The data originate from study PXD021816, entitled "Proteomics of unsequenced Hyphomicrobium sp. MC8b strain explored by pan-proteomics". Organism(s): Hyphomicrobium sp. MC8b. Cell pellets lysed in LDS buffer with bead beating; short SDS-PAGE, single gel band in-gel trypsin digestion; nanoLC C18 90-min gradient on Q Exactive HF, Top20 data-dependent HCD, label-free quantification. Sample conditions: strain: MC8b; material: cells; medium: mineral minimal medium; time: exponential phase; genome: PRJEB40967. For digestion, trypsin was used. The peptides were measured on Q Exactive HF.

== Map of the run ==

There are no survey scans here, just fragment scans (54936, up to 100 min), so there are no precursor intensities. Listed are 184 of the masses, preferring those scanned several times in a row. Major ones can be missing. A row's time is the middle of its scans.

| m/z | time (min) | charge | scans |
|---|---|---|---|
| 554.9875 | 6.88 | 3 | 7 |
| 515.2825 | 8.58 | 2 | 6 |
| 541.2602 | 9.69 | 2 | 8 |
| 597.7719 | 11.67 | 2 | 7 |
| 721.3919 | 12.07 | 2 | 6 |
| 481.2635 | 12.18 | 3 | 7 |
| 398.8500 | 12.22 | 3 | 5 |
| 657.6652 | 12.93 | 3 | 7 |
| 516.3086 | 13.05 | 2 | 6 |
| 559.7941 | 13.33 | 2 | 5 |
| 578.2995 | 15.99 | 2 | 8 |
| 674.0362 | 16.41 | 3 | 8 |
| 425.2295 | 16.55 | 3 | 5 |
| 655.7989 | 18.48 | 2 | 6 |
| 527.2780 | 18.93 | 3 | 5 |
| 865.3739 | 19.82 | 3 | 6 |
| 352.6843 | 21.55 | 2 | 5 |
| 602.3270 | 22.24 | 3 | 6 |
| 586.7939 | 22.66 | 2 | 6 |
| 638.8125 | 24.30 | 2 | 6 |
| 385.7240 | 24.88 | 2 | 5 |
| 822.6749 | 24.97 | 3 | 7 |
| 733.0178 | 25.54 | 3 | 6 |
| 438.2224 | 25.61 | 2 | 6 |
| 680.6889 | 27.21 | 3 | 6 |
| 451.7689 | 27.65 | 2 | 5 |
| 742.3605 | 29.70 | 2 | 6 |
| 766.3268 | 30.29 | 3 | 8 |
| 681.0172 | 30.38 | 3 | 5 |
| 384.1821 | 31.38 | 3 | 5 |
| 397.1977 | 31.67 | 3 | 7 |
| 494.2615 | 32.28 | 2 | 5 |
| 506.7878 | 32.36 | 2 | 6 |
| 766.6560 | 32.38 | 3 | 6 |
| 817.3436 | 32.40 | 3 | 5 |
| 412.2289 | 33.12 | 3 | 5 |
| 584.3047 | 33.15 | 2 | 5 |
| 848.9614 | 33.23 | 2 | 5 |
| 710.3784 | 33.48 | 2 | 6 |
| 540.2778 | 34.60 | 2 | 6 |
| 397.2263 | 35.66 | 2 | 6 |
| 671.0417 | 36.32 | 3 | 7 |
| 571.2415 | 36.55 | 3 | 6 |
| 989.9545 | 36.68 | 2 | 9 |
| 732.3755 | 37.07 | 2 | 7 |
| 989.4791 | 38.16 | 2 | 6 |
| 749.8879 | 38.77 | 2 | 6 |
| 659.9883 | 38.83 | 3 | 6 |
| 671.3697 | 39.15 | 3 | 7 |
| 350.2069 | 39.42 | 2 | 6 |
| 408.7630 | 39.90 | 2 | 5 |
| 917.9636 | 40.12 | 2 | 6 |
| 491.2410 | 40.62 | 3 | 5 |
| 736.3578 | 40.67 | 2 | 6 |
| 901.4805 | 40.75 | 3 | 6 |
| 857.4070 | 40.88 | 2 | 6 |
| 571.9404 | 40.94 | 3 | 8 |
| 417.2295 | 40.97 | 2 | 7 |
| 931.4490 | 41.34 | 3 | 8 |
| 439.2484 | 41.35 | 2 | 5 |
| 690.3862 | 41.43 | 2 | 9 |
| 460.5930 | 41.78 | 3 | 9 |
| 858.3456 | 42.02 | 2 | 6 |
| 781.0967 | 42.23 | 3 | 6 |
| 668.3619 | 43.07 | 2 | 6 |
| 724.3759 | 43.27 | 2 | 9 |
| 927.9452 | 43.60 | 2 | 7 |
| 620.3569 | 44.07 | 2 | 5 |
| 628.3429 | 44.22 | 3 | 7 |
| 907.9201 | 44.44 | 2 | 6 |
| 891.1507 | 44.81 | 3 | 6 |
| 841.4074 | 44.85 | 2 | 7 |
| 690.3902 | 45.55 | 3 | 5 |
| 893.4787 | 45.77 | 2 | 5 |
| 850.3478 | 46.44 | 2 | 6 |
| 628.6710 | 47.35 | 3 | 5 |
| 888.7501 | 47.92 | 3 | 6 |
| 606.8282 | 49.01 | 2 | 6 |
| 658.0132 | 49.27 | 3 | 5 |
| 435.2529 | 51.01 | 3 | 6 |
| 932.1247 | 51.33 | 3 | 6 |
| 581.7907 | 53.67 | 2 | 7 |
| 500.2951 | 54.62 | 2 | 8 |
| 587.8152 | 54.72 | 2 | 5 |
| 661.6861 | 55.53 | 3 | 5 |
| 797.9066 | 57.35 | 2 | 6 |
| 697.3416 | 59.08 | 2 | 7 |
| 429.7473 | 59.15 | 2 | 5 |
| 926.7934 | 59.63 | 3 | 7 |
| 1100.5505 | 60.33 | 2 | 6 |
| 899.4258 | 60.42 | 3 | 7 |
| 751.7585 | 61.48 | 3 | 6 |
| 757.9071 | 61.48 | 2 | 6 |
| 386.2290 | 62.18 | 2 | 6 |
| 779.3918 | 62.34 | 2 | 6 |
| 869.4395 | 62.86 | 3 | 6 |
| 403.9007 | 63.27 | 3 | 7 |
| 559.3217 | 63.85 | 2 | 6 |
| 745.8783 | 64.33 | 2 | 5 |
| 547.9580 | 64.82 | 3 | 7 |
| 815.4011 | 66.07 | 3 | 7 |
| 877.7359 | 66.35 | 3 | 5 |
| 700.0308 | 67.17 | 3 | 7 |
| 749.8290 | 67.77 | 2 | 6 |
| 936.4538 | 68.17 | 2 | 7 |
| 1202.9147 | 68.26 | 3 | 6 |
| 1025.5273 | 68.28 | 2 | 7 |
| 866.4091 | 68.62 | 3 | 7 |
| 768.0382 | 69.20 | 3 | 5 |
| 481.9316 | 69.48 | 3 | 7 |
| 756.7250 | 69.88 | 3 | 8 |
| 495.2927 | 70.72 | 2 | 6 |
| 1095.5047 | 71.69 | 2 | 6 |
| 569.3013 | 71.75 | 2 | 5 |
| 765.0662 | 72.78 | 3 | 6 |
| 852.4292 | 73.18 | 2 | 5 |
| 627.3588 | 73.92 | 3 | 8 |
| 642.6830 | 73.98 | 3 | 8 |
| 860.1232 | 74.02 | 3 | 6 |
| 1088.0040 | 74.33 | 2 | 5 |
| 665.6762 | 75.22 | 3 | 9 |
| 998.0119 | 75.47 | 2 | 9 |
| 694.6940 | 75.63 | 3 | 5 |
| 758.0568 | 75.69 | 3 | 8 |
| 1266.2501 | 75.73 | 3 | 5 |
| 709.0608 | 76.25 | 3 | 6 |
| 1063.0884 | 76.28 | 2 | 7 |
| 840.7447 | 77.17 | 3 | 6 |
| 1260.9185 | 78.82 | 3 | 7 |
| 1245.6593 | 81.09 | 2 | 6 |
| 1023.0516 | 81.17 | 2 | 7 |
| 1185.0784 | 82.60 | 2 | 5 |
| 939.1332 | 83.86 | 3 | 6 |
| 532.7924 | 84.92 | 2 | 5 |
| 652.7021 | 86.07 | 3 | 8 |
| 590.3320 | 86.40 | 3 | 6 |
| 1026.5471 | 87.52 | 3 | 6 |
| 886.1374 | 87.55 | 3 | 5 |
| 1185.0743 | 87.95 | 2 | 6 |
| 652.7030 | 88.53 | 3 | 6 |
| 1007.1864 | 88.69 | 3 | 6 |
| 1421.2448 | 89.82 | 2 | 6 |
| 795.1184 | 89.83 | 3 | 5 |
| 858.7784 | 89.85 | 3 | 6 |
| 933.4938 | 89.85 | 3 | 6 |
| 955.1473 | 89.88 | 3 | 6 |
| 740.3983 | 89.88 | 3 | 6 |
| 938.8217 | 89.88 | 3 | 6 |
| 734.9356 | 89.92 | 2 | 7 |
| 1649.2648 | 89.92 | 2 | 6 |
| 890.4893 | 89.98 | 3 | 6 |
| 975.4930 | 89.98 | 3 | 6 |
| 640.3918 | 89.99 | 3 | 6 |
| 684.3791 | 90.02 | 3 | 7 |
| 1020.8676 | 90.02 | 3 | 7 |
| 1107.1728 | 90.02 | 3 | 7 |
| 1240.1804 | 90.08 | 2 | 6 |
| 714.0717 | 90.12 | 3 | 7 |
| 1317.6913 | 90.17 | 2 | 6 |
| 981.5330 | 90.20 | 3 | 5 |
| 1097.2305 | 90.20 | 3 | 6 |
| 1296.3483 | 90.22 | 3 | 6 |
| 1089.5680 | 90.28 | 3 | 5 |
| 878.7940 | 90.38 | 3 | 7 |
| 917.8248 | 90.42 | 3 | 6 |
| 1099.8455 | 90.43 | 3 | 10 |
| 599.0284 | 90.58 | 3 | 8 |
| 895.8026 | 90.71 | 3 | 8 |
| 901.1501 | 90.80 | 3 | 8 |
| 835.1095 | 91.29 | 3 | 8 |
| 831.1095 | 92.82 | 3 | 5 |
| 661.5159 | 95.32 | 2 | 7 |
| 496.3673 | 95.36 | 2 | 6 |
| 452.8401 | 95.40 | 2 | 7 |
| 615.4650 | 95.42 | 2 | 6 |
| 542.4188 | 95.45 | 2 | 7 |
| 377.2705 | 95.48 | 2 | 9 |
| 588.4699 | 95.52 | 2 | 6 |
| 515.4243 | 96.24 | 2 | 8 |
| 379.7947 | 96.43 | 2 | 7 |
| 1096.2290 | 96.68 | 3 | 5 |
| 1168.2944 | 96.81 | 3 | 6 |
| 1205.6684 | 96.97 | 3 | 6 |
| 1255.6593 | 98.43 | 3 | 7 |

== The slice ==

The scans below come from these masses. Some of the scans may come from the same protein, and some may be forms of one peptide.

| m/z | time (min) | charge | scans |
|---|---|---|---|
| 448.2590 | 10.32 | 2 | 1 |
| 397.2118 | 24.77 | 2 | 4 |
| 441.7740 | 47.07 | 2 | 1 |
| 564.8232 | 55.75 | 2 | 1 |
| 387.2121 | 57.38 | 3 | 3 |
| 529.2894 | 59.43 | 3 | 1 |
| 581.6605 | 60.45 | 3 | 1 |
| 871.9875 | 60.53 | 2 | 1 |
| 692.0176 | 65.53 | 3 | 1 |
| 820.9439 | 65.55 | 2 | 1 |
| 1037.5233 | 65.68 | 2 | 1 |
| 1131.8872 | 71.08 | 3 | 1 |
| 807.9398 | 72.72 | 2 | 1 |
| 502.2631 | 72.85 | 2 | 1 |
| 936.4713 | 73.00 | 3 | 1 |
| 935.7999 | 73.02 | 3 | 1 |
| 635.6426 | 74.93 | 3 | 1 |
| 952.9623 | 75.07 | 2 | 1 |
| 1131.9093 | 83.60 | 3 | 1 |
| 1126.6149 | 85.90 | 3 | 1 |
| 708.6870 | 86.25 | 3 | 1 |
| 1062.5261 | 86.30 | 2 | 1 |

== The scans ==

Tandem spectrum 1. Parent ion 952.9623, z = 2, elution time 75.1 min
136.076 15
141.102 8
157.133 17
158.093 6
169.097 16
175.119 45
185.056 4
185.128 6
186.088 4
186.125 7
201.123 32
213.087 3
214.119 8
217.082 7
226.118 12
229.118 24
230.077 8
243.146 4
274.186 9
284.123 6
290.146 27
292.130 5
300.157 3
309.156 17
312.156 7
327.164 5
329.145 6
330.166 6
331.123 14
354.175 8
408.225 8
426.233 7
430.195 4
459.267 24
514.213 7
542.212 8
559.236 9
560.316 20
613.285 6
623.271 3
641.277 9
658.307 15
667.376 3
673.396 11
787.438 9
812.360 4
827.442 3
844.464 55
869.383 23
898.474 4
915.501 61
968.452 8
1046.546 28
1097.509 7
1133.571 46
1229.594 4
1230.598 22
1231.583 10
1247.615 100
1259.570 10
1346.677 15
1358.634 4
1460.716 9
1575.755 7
Assigned peaks: 175.119 y1; 274.186 y2; 459.267 y4; 560.316 y5; 673.396 y6; 787.438 y7; 844.464 y8; 915.501 y9; 1046.546 y10; 1133.571 y11; 1247.615 y12; 1346.677 y13; 1460.716 y14; 1575.755 y15; 229.118 b2; 330.166 b3; 559.236 b5; 658.307 b6; 158.093 y1-NH3; 827.442 y8-NH3; 898.474 y9-NH3; 1230.598 y12-NH3; 312.156 b3-H2O; 542.212 b5-NH3; 641.277 b6-NH3; 201.123 a2; 186.088 GQ internal; 186.125 NV-CO internal; 214.119 NV internal; 217.082 TD internal; 230.077 DN internal; 329.145 DNV internal; 331.123 TDN internal; 430.195 TDNV internal
Likeliest peptide: DLTDNVNSMAGNLTGQVR - very high

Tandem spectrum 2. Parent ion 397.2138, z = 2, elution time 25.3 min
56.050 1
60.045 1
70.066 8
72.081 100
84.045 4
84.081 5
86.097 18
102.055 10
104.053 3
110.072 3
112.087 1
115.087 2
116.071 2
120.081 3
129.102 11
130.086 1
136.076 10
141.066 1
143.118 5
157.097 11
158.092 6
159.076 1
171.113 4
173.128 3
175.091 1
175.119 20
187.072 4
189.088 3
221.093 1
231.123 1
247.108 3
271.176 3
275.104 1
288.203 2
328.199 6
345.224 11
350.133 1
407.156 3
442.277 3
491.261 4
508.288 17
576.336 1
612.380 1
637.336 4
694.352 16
Assigned peaks: 175.119 y1; 288.203 y2; 345.224 y3; 508.288 y4; 637.336 y5; 694.352 y6; 157.097 b2; 158.092 y1-NH3; 271.176 y2-NH3; 328.199 y3-NH3; 491.261 y4-NH3; 129.102 a2; 143.118 GI-CO internal; 159.076 GE-CO internal; 171.113 GI internal; 187.072 GE internal; 221.093 YG internal; 350.133 GEY internal; 407.156 GEYG internal; 72.081 imm(V); 84.045 imm(E-H2O); 86.097 imm(L/I); 102.055 imm(E); 112.087 imm(R-NH3); 136.076 imm(Y)
Likeliest peptide: VGEYGIR - very high

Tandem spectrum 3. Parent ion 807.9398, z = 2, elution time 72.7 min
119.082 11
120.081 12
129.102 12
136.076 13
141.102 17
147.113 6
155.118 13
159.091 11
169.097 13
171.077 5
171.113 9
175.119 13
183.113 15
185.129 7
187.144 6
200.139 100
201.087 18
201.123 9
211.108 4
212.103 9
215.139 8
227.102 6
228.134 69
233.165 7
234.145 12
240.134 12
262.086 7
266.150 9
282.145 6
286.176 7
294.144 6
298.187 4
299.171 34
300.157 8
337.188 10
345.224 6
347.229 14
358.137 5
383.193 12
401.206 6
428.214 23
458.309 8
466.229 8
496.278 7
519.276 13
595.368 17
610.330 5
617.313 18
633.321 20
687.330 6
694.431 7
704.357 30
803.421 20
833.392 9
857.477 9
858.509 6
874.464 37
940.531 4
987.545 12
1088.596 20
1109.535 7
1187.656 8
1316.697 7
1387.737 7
Assigned peaks: 147.113 y1; 234.145 y2; 347.229 y3; 519.276 y5; 633.321 y6; 704.357 y7; 803.421 y8; 874.464 y9; 987.545 y10; 1088.596 y11; 1187.656 y12; 1316.697 y13; 1387.737 y14; 228.134 b2; 299.171 b3; 428.214 b4; 129.102 y1-H2O; 687.330 y7-NH3; 211.108 b2-NH3; 282.145 b3-NH3; 200.139 a2; 171.113 AV internal; 183.113 VT-H2O internal; 185.129 IA internal; 187.144 TI-CO internal; 201.087 AE internal; 201.123 VT internal; 215.139 TI internal; 286.176 TIA internal; 300.157 AEV internal; 358.137 ANGD internal
Likeliest peptide: NIAEVTIAVANGDLSK - very high

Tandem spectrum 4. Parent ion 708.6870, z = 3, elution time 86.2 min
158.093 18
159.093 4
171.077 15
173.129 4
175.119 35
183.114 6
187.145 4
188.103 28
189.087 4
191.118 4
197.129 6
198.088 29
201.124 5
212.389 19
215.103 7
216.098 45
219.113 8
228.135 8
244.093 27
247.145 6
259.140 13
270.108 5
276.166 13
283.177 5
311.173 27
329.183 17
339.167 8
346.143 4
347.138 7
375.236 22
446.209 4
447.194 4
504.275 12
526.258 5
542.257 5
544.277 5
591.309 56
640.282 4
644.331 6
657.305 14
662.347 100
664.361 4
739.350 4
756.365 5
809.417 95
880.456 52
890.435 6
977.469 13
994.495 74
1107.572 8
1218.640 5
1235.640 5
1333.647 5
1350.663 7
Assigned peaks: 175.119 y1; 276.166 y2; 375.236 y3; 504.275 y4; 591.309 y5; 662.347 y6; 809.417 y7; 880.456 y8; 994.495 y9; 1107.572 y10; 1235.640 y11; 1350.663 y12; 216.098 b2; 329.183 b3; 544.277 b5; 158.093 y1-NH3; 259.140 y2-NH3; 644.331 y6-H2O; 977.469 y9-NH3; 1333.647 y12-NH3; 198.088 b2-H2O; 311.173 b3-H2O; 526.258 b5-H2O; 657.305 b6-H2O; 756.365 b7-H2O; 188.103 a2; 173.129 VT-CO internal; 183.114 VT-H2O internal; 191.118 AF-CO internal; 201.124 VT internal; 215.103 VD internal; 219.113 AF internal; 228.135 IN internal; 244.093 DQ internal; 346.143 MVD internal; 347.138 NTM internal; 446.209 NTMV internal; 447.194 TMVD internal
Likeliest peptide: NTINTMVDQLNAFASEVTR - very high

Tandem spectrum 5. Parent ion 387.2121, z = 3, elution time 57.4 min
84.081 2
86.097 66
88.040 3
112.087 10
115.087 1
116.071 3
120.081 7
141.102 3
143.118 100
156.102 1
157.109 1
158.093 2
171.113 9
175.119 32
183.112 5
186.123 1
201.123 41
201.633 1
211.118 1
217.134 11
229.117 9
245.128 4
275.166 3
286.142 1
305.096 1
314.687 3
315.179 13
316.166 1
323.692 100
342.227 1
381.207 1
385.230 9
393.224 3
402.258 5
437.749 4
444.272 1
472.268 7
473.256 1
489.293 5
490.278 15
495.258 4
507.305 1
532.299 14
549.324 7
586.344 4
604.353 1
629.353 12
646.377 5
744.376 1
Assigned peaks: 175.119 y1; 402.258 y3; 201.633 y3^2; 549.324 y4; 275.166 y4^2; 646.377 y5; 323.692 y5^2; 381.207 y6^2; 437.749 y7^2; 495.258 y8^2; 171.113 b2; 286.142 b3; 157.109 y1-H2O; 158.093 y1-NH3; 385.230 y3-NH3; 532.299 y4-NH3; 629.353 y5-NH3; 315.179 y5-NH3^2; 744.376 y6-NH3; 143.118 a2; 201.123 ID-CO internal; 217.134 PF-CO internal; 229.117 ID internal; 245.128 PF internal; 316.166 PFA internal; 472.268 PFAR internal; 86.097 imm(L/I); 88.040 imm(D); 112.087 imm(R-NH3); 120.081 imm(F)
Likeliest peptide: GIDLDPFARR - very high

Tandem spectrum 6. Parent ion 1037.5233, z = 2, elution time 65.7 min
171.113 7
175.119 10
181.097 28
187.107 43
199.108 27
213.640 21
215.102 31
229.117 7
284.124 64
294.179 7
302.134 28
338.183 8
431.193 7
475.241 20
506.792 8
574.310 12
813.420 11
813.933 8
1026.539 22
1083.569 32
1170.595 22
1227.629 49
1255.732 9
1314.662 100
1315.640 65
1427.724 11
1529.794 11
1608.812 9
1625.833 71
Assigned peaks: 175.119 y1; 338.183 y2; 475.241 y3; 574.310 y4; 1026.539 y9; 1083.569 y10; 1170.595 y11; 1227.629 y12; 1314.662 y13; 1427.724 y14; 1625.833 y16; 813.420 y16^2; 215.102 b2; 302.134 b3; 1608.812 y16-NH3; 284.124 b3-H2O; 431.193 b4-H2O; 187.107 a2; 171.113 PT-CO internal; 181.097 PT-H2O internal; 199.108 PT internal
Likeliest peptide: DVSFPTISGSGPNGAIVHYR - very high

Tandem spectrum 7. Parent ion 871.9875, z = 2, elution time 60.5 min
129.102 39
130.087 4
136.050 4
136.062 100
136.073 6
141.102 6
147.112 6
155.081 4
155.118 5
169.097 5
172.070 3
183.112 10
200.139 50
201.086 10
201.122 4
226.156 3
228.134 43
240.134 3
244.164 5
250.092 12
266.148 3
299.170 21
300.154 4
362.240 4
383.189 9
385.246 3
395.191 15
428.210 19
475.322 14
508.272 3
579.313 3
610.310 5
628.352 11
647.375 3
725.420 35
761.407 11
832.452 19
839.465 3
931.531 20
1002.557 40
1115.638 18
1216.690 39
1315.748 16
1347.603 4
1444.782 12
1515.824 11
Against scan 3, the neutral mass is about 128.10 Da heavier. Recurring here: that scan's b2, b3, b4 and y1. Moved by the same mass: that scan's y2 to 362.240 (y3 here), y3 to 475.322 (y4 here), y5 to 647.375 (y6 here), y6 to 761.407 (y7 here), y7 to 832.452 (y8 here).
Assigned peaks: 147.112 y1; 362.240 y3; 475.322 y4; 647.375 y6; 761.407 y7; 832.452 y8; 931.531 y9; 1002.557 y10; 1115.638 y11; 1216.690 y12; 1315.748 y13; 1444.782 y14; 1515.824 y15; 228.134 b2; 299.170 b3; 428.210 b4; 129.102 y1-H2O; 130.087 y1-NH3; 610.310 b6-H2O; 200.139 a2; 172.070 NG internal; 183.112 VT-H2O internal; 201.086 AE internal; 201.122 VT internal; 300.154 AEV internal; 385.246 VTIA internal
Likeliest peptide: NIAEVTIAVANGDLSKK - very high

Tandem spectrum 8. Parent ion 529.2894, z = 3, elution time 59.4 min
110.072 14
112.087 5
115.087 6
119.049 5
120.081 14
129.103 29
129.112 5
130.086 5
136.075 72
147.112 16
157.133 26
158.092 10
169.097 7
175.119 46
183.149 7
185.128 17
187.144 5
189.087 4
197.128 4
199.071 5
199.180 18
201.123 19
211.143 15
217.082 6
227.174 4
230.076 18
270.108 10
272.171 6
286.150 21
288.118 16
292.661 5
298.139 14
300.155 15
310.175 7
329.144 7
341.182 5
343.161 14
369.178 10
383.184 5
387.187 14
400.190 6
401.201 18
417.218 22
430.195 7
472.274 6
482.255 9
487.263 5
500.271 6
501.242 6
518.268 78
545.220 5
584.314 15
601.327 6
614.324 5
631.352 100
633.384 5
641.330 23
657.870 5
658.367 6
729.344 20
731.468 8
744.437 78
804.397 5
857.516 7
Assigned peaks: 175.119 y1; 417.218 y3; 518.268 y4; 631.352 y5; 744.437 y6; 857.516 y7; 185.128 b2; 300.155 b3; 401.201 b4; 500.271 b5; 729.344 b7; 158.092 y1-NH3; 286.150 y2-NH3; 400.190 y3-NH3; 501.242 y4-NH3; 482.255 b5-H2O; 157.133 a2; 472.274 a5; 189.087 DT-CO internal; 199.071 DT-H2O internal; 199.180 II-CO internal; 201.123 TV internal; 217.082 DT internal; 227.174 II internal; 230.076 ND internal; 270.108 ADT-H2O internal; 288.118 ADT internal; 329.144 VND internal; 343.161 NDI internal; 387.187 ADTV internal; 430.195 DTVN internal; 112.087 imm(R-NH3); 129.112 imm(R)
Likeliest peptide: IADTVNDIIITNQR - very high

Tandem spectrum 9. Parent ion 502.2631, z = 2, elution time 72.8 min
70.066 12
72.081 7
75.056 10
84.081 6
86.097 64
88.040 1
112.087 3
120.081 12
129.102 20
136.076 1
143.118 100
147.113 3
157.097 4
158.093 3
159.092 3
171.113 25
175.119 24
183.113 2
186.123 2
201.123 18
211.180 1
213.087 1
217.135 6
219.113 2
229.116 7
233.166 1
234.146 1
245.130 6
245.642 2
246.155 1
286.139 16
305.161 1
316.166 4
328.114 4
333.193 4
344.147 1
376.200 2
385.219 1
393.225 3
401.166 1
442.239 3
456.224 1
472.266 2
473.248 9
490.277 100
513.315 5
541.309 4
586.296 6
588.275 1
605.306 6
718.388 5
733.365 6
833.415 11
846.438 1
Against scan 5, the neutral mass is about 156.10 Da lighter. Recurring here: scan 5's b2, b3 and y1. Shifted by that mass, divided by the ion's charge: scan 5's y3 to 246.155 (y2 here), y4 to 393.225 (y3 here), y5 to 490.277 (y4 here), y5^2 to 245.642 (y4^2 here).
Assigned peaks: 175.119 y1; 246.155 y2; 393.225 y3; 490.277 y4; 245.642 y4^2; 605.306 y5; 718.388 y6; 833.415 y7; 171.113 b2; 286.139 b3; 158.093 y1-NH3; 376.200 y3-NH3; 472.266 y4-H2O; 473.248 y4-NH3; 588.275 y5-NH3; 143.118 a2; 201.123 ID-CO internal; 213.087 DP internal; 217.135 PF-CO internal; 219.113 FA internal; 229.116 ID internal; 245.130 PF internal; 316.166 PFA internal; 344.147 DLD internal; 70.066 imm(P); 86.097 imm(L/I); 88.040 imm(D); 112.087 imm(R-NH3); 120.081 imm(F)
Likeliest peptide: GIDLDPFAR - very high

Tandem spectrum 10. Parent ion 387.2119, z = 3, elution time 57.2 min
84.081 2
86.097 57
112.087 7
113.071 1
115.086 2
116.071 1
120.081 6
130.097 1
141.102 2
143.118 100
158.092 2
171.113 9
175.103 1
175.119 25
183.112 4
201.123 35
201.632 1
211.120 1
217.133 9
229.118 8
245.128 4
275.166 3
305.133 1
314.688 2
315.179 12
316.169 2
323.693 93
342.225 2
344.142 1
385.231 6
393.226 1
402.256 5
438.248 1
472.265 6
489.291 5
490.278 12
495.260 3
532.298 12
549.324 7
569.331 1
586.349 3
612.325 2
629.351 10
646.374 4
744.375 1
Same precursor as scan 5 and at about the same time. Shared peaks include that scan's y1, y3, y3^2, y4, y4^2, y5, y5^2 and y8^2.
Assigned peaks: 175.119 y1; 402.256 y3; 201.632 y3^2; 549.324 y4; 275.166 y4^2; 646.374 y5; 323.693 y5^2; 495.260 y8^2; 171.113 b2; 158.092 y1-NH3; 385.231 y3-NH3; 532.298 y4-NH3; 629.351 y5-NH3; 315.179 y5-NH3^2; 744.375 y6-NH3; 143.118 a2; 201.123 ID-CO internal; 217.133 PF-CO internal; 229.118 ID internal; 245.128 PF internal; 344.142 DLD internal; 472.265 PFAR internal; 86.097 imm(L/I); 112.087 imm(R-NH3); 120.081 imm(F)
Likeliest peptide: GIDLDPFARR - very high

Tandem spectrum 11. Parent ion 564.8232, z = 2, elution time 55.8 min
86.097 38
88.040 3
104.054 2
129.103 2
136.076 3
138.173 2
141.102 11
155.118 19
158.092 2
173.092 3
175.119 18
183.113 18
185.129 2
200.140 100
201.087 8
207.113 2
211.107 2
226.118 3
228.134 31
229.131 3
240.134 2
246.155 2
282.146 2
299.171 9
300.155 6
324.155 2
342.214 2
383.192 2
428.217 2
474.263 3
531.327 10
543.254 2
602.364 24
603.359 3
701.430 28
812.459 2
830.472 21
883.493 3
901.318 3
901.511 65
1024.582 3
Assigned peaks: 175.119 y1; 246.155 y2; 531.327 y5; 602.364 y6; 701.430 y7; 830.472 y8; 901.511 y9; 228.134 b2; 299.171 b3; 428.217 b4; 883.493 b9; 158.092 y1-NH3; 229.131 y2-NH3; 342.214 y3-NH3; 812.459 y8-H2O; 211.107 b2-NH3; 282.146 b3-NH3; 200.140 a2; 173.092 AT internal; 185.129 IA internal; 201.087 AE internal; 300.155 AEV internal; 86.097 imm(L/I)
Likeliest peptide: NIAEVATAIAR - very high

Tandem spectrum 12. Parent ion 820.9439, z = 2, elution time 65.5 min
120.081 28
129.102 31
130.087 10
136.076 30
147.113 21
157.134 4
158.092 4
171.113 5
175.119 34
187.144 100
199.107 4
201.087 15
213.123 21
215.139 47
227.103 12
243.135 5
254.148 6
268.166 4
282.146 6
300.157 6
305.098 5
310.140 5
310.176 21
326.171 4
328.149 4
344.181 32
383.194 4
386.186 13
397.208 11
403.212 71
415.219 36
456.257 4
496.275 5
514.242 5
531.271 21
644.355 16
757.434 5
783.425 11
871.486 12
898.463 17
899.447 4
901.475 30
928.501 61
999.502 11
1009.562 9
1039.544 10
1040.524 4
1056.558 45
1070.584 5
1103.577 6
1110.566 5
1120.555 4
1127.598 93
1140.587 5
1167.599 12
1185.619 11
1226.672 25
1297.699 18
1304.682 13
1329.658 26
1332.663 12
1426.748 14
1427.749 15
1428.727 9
Assigned peaks: 175.119 y1; 403.212 y3; 531.271 y4; 644.355 y5; 757.434 y6; 871.486 y7; 928.501 y8; 1056.558 y9; 1127.598 y10; 1226.672 y11; 1297.699 y12; 1426.748 y13; 215.139 b2; 344.181 b3; 415.219 b4; 158.092 y1-NH3; 386.186 y3-NH3; 514.242 y4-NH3; 1039.544 y9-NH3; 1110.566 y10-NH3; 326.171 b3-H2O; 397.208 b4-H2O; 496.275 b5-H2O; 187.144 a2; 171.113 AV internal; 201.087 EA internal; 243.135 IE internal; 282.146 EAV-H2O internal; 300.157 EAV internal; 1427.749 y13 iso1
Likeliest peptide: TIEAVAQGNLLQPMR - very high

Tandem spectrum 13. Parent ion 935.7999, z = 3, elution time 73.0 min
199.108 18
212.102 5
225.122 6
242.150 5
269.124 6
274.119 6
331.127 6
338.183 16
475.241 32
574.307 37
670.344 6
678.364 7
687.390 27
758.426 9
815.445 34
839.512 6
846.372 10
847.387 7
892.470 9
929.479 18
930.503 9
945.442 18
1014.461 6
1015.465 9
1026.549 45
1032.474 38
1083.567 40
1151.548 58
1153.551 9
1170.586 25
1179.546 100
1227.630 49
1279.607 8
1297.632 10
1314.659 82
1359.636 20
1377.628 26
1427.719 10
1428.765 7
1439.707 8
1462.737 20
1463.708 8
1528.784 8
Assigned peaks: 338.183 y2; 475.241 y3; 574.307 y4; 687.390 y5; 758.426 y6; 815.445 y7; 929.479 y8; 1026.549 y9; 1083.567 y10; 1170.586 y11; 1227.630 y12; 1314.659 y13; 1427.719 y14; 1528.784 y15; 331.127 b3; 846.372 b7; 945.442 b8; 1032.474 b9; 1179.546 b10; 1377.628 b12; 1297.632 y13-NH3; 1014.461 b9-H2O; 1015.465 b9-NH3; 1359.636 b12-H2O; 1151.548 a10; 199.108 PT internal; 212.102 PN internal; 242.150 GAI internal; 269.124 GPN internal
Likeliest peptide: DTNMLRDVSFPTISGSGPNGAIVHYR with an M+1 precursor - very high

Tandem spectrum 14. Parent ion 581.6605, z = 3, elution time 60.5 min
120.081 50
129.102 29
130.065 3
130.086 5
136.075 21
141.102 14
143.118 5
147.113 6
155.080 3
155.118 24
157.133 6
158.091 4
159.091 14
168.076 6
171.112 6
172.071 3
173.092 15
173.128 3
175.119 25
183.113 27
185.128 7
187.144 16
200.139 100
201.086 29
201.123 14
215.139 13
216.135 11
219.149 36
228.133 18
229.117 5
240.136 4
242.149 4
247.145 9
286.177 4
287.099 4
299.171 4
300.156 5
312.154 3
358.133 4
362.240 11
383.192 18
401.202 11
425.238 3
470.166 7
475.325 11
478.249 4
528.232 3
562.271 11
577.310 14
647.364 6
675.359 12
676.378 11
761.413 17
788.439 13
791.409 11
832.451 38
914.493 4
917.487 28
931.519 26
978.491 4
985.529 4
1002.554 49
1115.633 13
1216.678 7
Same neutral mass as scan 7, in a different charge state and at about the same time. The peaks in common include that scan's y4, y6, y7, y8, y9, y10, y11 and y12.
Assigned peaks: 147.113 y1; 362.240 y3; 475.325 y4; 647.364 y6; 761.413 y7; 832.451 y8; 931.519 y9; 1002.554 y10; 1115.633 y11; 1216.678 y12; 228.133 b2; 299.171 b3; 129.102 y1-H2O; 130.086 y1-NH3; 914.493 y9-NH3; 985.529 y10-NH3; 200.139 a2; 242.149 AVA internal; 286.177 TIA internal; 287.099 NGD internal; 300.156 AEV internal; 358.133 ANGD internal; 401.202 AEVT internal
Likeliest peptide: NIAEVTIAVANGDLSKK - very high

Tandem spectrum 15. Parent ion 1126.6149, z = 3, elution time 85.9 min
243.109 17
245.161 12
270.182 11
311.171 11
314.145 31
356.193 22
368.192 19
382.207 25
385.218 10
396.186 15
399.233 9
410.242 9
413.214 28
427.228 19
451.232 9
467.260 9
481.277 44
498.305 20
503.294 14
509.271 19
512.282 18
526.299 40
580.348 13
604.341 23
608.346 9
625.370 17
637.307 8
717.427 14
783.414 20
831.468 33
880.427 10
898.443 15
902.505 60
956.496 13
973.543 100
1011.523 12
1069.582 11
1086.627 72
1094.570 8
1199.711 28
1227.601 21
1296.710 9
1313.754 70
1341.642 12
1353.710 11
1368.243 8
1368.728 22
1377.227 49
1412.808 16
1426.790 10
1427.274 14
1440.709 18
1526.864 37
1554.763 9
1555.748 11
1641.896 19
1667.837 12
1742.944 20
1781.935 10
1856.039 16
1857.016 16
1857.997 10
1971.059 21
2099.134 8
Assigned peaks: 503.294 y4; 604.341 y5; 717.427 y6; 831.468 y7; 902.505 y8; 973.543 y9; 1086.627 y10; 1199.711 y11; 1313.754 y12; 1412.808 y13; 1526.864 y14; 1641.896 y15; 1742.944 y16; 1856.039 y17; 1971.059 y18; 2099.134 y19; 1377.227 y26^2; 356.193 b4; 427.228 b5; 526.299 b6; 625.370 b7; 385.218 y3-NH3; 1368.728 y26-NH3^2; 509.271 b6-NH3; 608.346 b7-NH3; 399.233 a5; 498.305 a6; 243.109 GGQ internal; 270.182 AVV internal; 311.171 PGVG internal; 314.145 GGQA internal; 368.192 PGVGG internal
Likeliest peptide: LGGQAVVPGVGGTWKDLTDNVNLLAANLTTQVR - very high

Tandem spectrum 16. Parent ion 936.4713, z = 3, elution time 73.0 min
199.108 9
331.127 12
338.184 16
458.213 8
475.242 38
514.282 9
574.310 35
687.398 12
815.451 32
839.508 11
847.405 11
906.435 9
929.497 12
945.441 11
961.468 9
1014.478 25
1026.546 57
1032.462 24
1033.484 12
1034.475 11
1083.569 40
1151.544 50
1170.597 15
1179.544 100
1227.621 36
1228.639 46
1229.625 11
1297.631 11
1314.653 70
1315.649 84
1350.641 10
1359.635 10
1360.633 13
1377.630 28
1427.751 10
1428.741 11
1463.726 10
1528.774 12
Assigned peaks: 338.184 y2; 475.242 y3; 574.310 y4; 687.398 y5; 815.451 y7; 929.497 y8; 1026.546 y9; 1083.569 y10; 1170.597 y11; 1227.621 y12; 1314.653 y13; 1427.751 y14; 1528.774 y15; 331.127 b3; 945.441 b8; 1032.462 b9; 1179.544 b10; 1377.630 b12; 1315.649 b25^2; 458.213 y3-NH3; 1297.631 y13-NH3; 1228.639 y23-H2O^2; 1014.478 b9-H2O; 1359.635 b12-H2O; 1360.633 b12-NH3; 1151.544 a10; 199.108 PT internal
Likeliest peptide: DTNMLRDVSFPTISGSGPNGAIVHYR with an M+3 precursor - very high

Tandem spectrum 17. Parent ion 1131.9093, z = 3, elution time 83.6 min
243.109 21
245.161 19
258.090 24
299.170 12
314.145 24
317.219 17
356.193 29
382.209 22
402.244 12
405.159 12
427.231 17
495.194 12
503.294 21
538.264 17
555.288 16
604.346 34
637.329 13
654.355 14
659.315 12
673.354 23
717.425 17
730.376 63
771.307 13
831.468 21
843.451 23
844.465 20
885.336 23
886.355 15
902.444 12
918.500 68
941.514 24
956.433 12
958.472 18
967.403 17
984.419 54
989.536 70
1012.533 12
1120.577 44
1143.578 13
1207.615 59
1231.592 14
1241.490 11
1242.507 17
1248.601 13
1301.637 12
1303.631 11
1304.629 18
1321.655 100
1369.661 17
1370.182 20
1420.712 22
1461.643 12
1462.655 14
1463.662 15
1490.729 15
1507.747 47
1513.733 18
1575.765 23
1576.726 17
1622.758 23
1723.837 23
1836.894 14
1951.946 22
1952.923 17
Assigned peaks: 402.244 y3; 503.294 y4; 604.346 y5; 717.425 y6; 831.468 y7; 918.500 y8; 989.536 y9; 1120.577 y10; 1207.615 y11; 1321.655 y12; 1420.712 y13; 1507.747 y14; 1622.758 y15; 1723.837 y16; 1836.894 y17; 1951.946 y18; 1369.661 y26^2; 356.193 b4; 427.231 b5; 555.288 b6; 654.355 b7; 1303.631 y12-H2O; 1304.629 y12-NH3; 1490.729 y14-NH3; 538.264 b6-NH3; 637.329 b7-NH3; 243.109 GGQ internal; 299.170 AQV internal; 314.145 GGQA internal
Likeliest peptide: LGGQAQVSGVAGTWKDLTDSVNSMASNLTTQVR with an M+2 precursor - very high

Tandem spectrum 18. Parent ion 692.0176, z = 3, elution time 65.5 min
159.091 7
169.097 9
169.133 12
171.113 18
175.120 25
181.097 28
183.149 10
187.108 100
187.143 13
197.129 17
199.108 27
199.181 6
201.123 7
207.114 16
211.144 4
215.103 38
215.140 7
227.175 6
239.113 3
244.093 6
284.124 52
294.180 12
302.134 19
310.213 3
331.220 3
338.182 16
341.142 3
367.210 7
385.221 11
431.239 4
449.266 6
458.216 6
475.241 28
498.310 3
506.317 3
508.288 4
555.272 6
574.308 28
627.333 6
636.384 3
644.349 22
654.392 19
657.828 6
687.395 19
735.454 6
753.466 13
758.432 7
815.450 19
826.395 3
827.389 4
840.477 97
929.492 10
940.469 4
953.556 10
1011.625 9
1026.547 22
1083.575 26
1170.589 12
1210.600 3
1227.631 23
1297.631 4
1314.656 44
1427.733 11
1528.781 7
The same neutral mass as scan 6, in a different charge state and at about the same time. Shared peaks include that scan's y3, y4, y9, y10, y11, y12, y13 and y14.
Assigned peaks: 175.120 y1; 338.182 y2; 475.241 y3; 574.308 y4; 687.395 y5; 758.432 y6; 815.450 y7; 929.492 y8; 1026.547 y9; 1083.575 y10; 1170.589 y11; 1227.631 y12; 1314.656 y13; 657.828 y13^2; 1427.733 y14; 1528.781 y15; 215.103 b2; 302.134 b3; 458.216 y3-NH3; 1210.600 y12-NH3; 1297.631 y13-NH3; 284.124 b3-H2O; 187.108 a2; 171.113 PT-CO internal; 181.097 PT-H2O internal; 187.143 TI-CO internal; 197.129 TI-H2O internal; 199.108 PT internal; 201.123 IS internal; 215.140 TI internal
Likeliest peptide: DVSFPTISGSGPNGAIVHYR - very high

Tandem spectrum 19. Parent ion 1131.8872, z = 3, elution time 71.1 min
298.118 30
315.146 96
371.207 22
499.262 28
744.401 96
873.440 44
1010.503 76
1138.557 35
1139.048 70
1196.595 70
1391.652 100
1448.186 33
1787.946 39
Assigned peaks: 744.401 y7; 873.440 y8; 1010.503 y9; 1196.595 y11; 1138.557 y22^2; 371.207 b3; 499.262 b4; 315.146 WQ internal
Likeliest peptide: ALWQIGADFDHGTGHGIGSYLSVHEGPQSISR with an M+1 precursor - low

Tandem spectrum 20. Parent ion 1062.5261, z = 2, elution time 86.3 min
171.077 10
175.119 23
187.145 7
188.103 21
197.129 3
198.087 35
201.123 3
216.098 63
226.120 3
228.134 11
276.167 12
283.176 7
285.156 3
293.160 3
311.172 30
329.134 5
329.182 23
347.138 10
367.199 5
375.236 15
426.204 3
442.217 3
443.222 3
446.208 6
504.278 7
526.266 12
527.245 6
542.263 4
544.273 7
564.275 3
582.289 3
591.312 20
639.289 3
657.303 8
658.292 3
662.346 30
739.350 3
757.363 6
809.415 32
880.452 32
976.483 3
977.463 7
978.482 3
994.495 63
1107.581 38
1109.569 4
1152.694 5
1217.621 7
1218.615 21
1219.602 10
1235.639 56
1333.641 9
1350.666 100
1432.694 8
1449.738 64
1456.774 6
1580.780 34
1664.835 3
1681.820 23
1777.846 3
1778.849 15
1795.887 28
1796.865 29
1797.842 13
The same neutral mass as scan 4, at another charge and at about the same time. Recurring here: that scan's y5, y6, y7, y8, y9, y10, y11 and y12.
Assigned peaks: 175.119 y1; 276.167 y2; 375.236 y3; 504.278 y4; 591.312 y5; 662.346 y6; 809.415 y7; 880.452 y8; 994.495 y9; 1107.581 y10; 1235.639 y11; 1350.666 y12; 1449.738 y13; 1580.780 y14; 1681.820 y15; 216.098 b2; 329.182 b3; 443.222 b4; 544.273 b5; 976.483 y9-H2O; 977.463 y9-NH3; 1217.621 y11-H2O; 1218.615 y11-NH3; 1333.641 y12-NH3; 1777.846 y16-H2O; 1778.849 y16-NH3; 198.087 b2-H2O; 311.172 b3-H2O; 526.266 b5-H2O; 527.245 b5-NH3; 657.303 b6-H2O; 658.292 b6-NH3; 188.103 a2; 201.123 VT internal; 228.134 IN internal; 347.138 NTM internal; 446.208 NTMV internal
Likeliest peptide: NTINTMVDQLNAFASEVTR - very high

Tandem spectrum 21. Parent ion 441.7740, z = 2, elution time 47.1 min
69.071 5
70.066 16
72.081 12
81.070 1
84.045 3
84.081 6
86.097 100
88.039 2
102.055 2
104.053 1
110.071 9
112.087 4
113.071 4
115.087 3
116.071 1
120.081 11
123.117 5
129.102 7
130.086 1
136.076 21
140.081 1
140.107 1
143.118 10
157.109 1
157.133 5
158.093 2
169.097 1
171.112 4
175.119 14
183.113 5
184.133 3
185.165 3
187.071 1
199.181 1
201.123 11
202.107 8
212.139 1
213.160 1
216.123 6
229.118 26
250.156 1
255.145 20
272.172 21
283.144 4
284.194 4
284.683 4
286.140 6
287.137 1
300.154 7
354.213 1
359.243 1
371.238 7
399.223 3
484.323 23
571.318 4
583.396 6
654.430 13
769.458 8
Assigned peaks: 175.119 y1; 272.172 y2; 371.238 y3; 484.323 y4; 583.396 y5; 654.430 y6; 769.458 y7; 229.118 b2; 300.154 b3; 399.223 b4; 157.109 y1-H2O; 158.093 y1-NH3; 255.145 y2-NH3; 354.213 y3-NH3; 201.123 a2; 143.118 AV-CO internal; 171.112 AV internal; 185.165 VL-CO internal; 187.071 DA internal; 213.160 VL internal; 284.194 AVL internal; 286.140 DAV internal; 70.066 imm(P); 72.081 imm(V); 86.097 imm(L/I); 88.039 imm(D); 112.087 imm(R-NH3)
Likeliest peptide: IDAVLVPR - moderate; else LDAVLVPR - very low

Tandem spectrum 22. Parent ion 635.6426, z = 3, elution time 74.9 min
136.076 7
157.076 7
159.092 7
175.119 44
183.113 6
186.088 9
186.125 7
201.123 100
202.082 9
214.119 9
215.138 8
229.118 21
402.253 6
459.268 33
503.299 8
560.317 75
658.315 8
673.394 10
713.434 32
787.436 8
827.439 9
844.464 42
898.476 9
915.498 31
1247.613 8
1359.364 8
Same neutral mass as scan 1, in a different charge state and at about the same time. Recurring here: scan 1's y1, y4, y5, y6, y7, y8, y9 and y12.
Assigned peaks: 175.119 y1; 402.253 y3; 459.268 y4; 560.317 y5; 673.394 y6; 787.436 y7; 844.464 y8; 915.498 y9; 1247.613 y12; 229.118 b2; 658.315 b6; 827.439 y8-NH3; 898.476 y9-NH3; 201.123 a2; 186.088 GQ internal; 186.125 NV-CO internal; 202.082 NS internal; 214.119 NV internal; 215.138 LT internal
Likeliest peptide: DLTDNVNSMAGNLTGQVR - very high

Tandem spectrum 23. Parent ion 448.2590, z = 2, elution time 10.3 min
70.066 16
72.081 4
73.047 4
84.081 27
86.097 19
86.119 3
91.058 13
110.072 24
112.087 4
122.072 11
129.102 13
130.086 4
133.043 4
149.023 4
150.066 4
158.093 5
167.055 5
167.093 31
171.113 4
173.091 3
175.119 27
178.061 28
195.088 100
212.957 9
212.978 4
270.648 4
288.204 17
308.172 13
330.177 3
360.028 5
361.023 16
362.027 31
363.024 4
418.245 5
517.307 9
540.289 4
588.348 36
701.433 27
Assigned peaks: 175.119 y1; 418.245 y4; 517.307 y5; 588.348 y6; 701.433 y7; 195.088 b2; 308.172 b3; 158.093 y1-NH3; 330.177 y3-NH3; 167.093 a2; 171.113 AV internal; 173.091 AT internal; 72.081 imm(V); 86.097 imm(L/I); 110.072 imm(H); 112.087 imm(R-NH3)
Likeliest peptide: GHIAVATAR - very high

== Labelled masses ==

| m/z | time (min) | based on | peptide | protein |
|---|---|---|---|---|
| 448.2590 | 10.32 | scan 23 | GHIAVATAR | a variant or close relative of Xaa-Pro aminopeptidase (A0A1I7MU32) |
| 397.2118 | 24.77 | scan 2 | VGEYGIR | Xaa-Pro aminopeptidase (A0A1I7MU32) |
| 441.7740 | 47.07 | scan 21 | IDAVLVPR (I or L uncertain) | Xaa-Pro aminopeptidase (A0A1I7MU32) |
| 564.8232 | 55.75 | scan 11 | NIAEVATAIAR | histidine kinase (A0A1I7NDD5) |
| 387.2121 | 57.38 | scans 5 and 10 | GIDLDPFARR | Xaa-Pro aminopeptidase (A0A1I7MU32) |
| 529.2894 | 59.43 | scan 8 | IADTVNDIIITNQR | histidine kinase (A0A1I7NDD5) |
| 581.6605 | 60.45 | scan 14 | NIAEVTIAVANGDLSKK | a variant or close relative of histidine kinase (A0A1I7NDD5) |
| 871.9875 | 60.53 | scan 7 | NIAEVTIAVANGDLSKK | a variant or close relative of histidine kinase (A0A1I7NDD5) |
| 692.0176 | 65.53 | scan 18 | DVSFPTISGSGPNGAIVHYR | Xaa-Pro aminopeptidase (A0A1I7MU32) |
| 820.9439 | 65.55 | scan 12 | TIEAVAQGNLLQPMR | histidine kinase (A0A1I7NDD5) |
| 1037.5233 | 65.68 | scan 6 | DVSFPTISGSGPNGAIVHYR | Xaa-Pro aminopeptidase (A0A1I7MU32) |
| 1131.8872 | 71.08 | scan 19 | ALWQIGADFDHGTGHGIGSYLSVHEGPQSISR with an M+1 precursor (uncertain) | Xaa-Pro aminopeptidase (A0A1I7MU32), if the peptide is right |
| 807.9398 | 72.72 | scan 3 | NIAEVTIAVANGDLSK | a variant or close relative of histidine kinase (A0A1I7NDD5) |
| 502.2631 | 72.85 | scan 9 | GIDLDPFAR | Xaa-Pro aminopeptidase (A0A1I7MU32) |
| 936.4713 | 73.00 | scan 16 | DTNMLRDVSFPTISGSGPNGAIVHYR with an M+3 precursor | Xaa-Pro aminopeptidase (A0A1I7MU32) |
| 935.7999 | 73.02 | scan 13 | DTNMLRDVSFPTISGSGPNGAIVHYR with an M+1 precursor | Xaa-Pro aminopeptidase (A0A1I7MU32) |
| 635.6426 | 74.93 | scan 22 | DLTDNVNSMAGNLTGQVR | histidine kinase (A0A1I7NDD5) |
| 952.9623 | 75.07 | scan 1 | DLTDNVNSMAGNLTGQVR | histidine kinase (A0A1I7NDD5) |
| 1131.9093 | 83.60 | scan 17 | LGGQAQVSGVAGTWKDLTDSVNSMASNLTTQVR with an M+2 precursor | histidine kinase (A0A1I7NDD5) |
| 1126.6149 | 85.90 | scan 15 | LGGQAVVPGVGGTWKDLTDNVNLLAANLTTQVR | histidine kinase (A0A1I7NDD5) |
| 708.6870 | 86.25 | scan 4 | NTINTMVDQLNAFASEVTR | histidine kinase (A0A1I7NDD5) |
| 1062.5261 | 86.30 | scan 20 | NTINTMVDQLNAFASEVTR | histidine kinase (A0A1I7NDD5) |

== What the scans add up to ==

- Scans 1, 3, 4, 7, 8, 11, 12, 14, 15, 17, 20 and 22: 9 peptides of histidine kinase (SAMN04488557_1675, A0A1I7NDD5, Hyphomicrobium facile) or of its close relatives.
- Scans 2, 5, 6, 9, 10, 13, 16, 18, 21 and 23: 7 peptides of Xaa-Pro aminopeptidase (SAMN04488557_0240, A0A1I7MU32, Hyphomicrobium facile) or of its close relatives. Scan 19 may belong here too.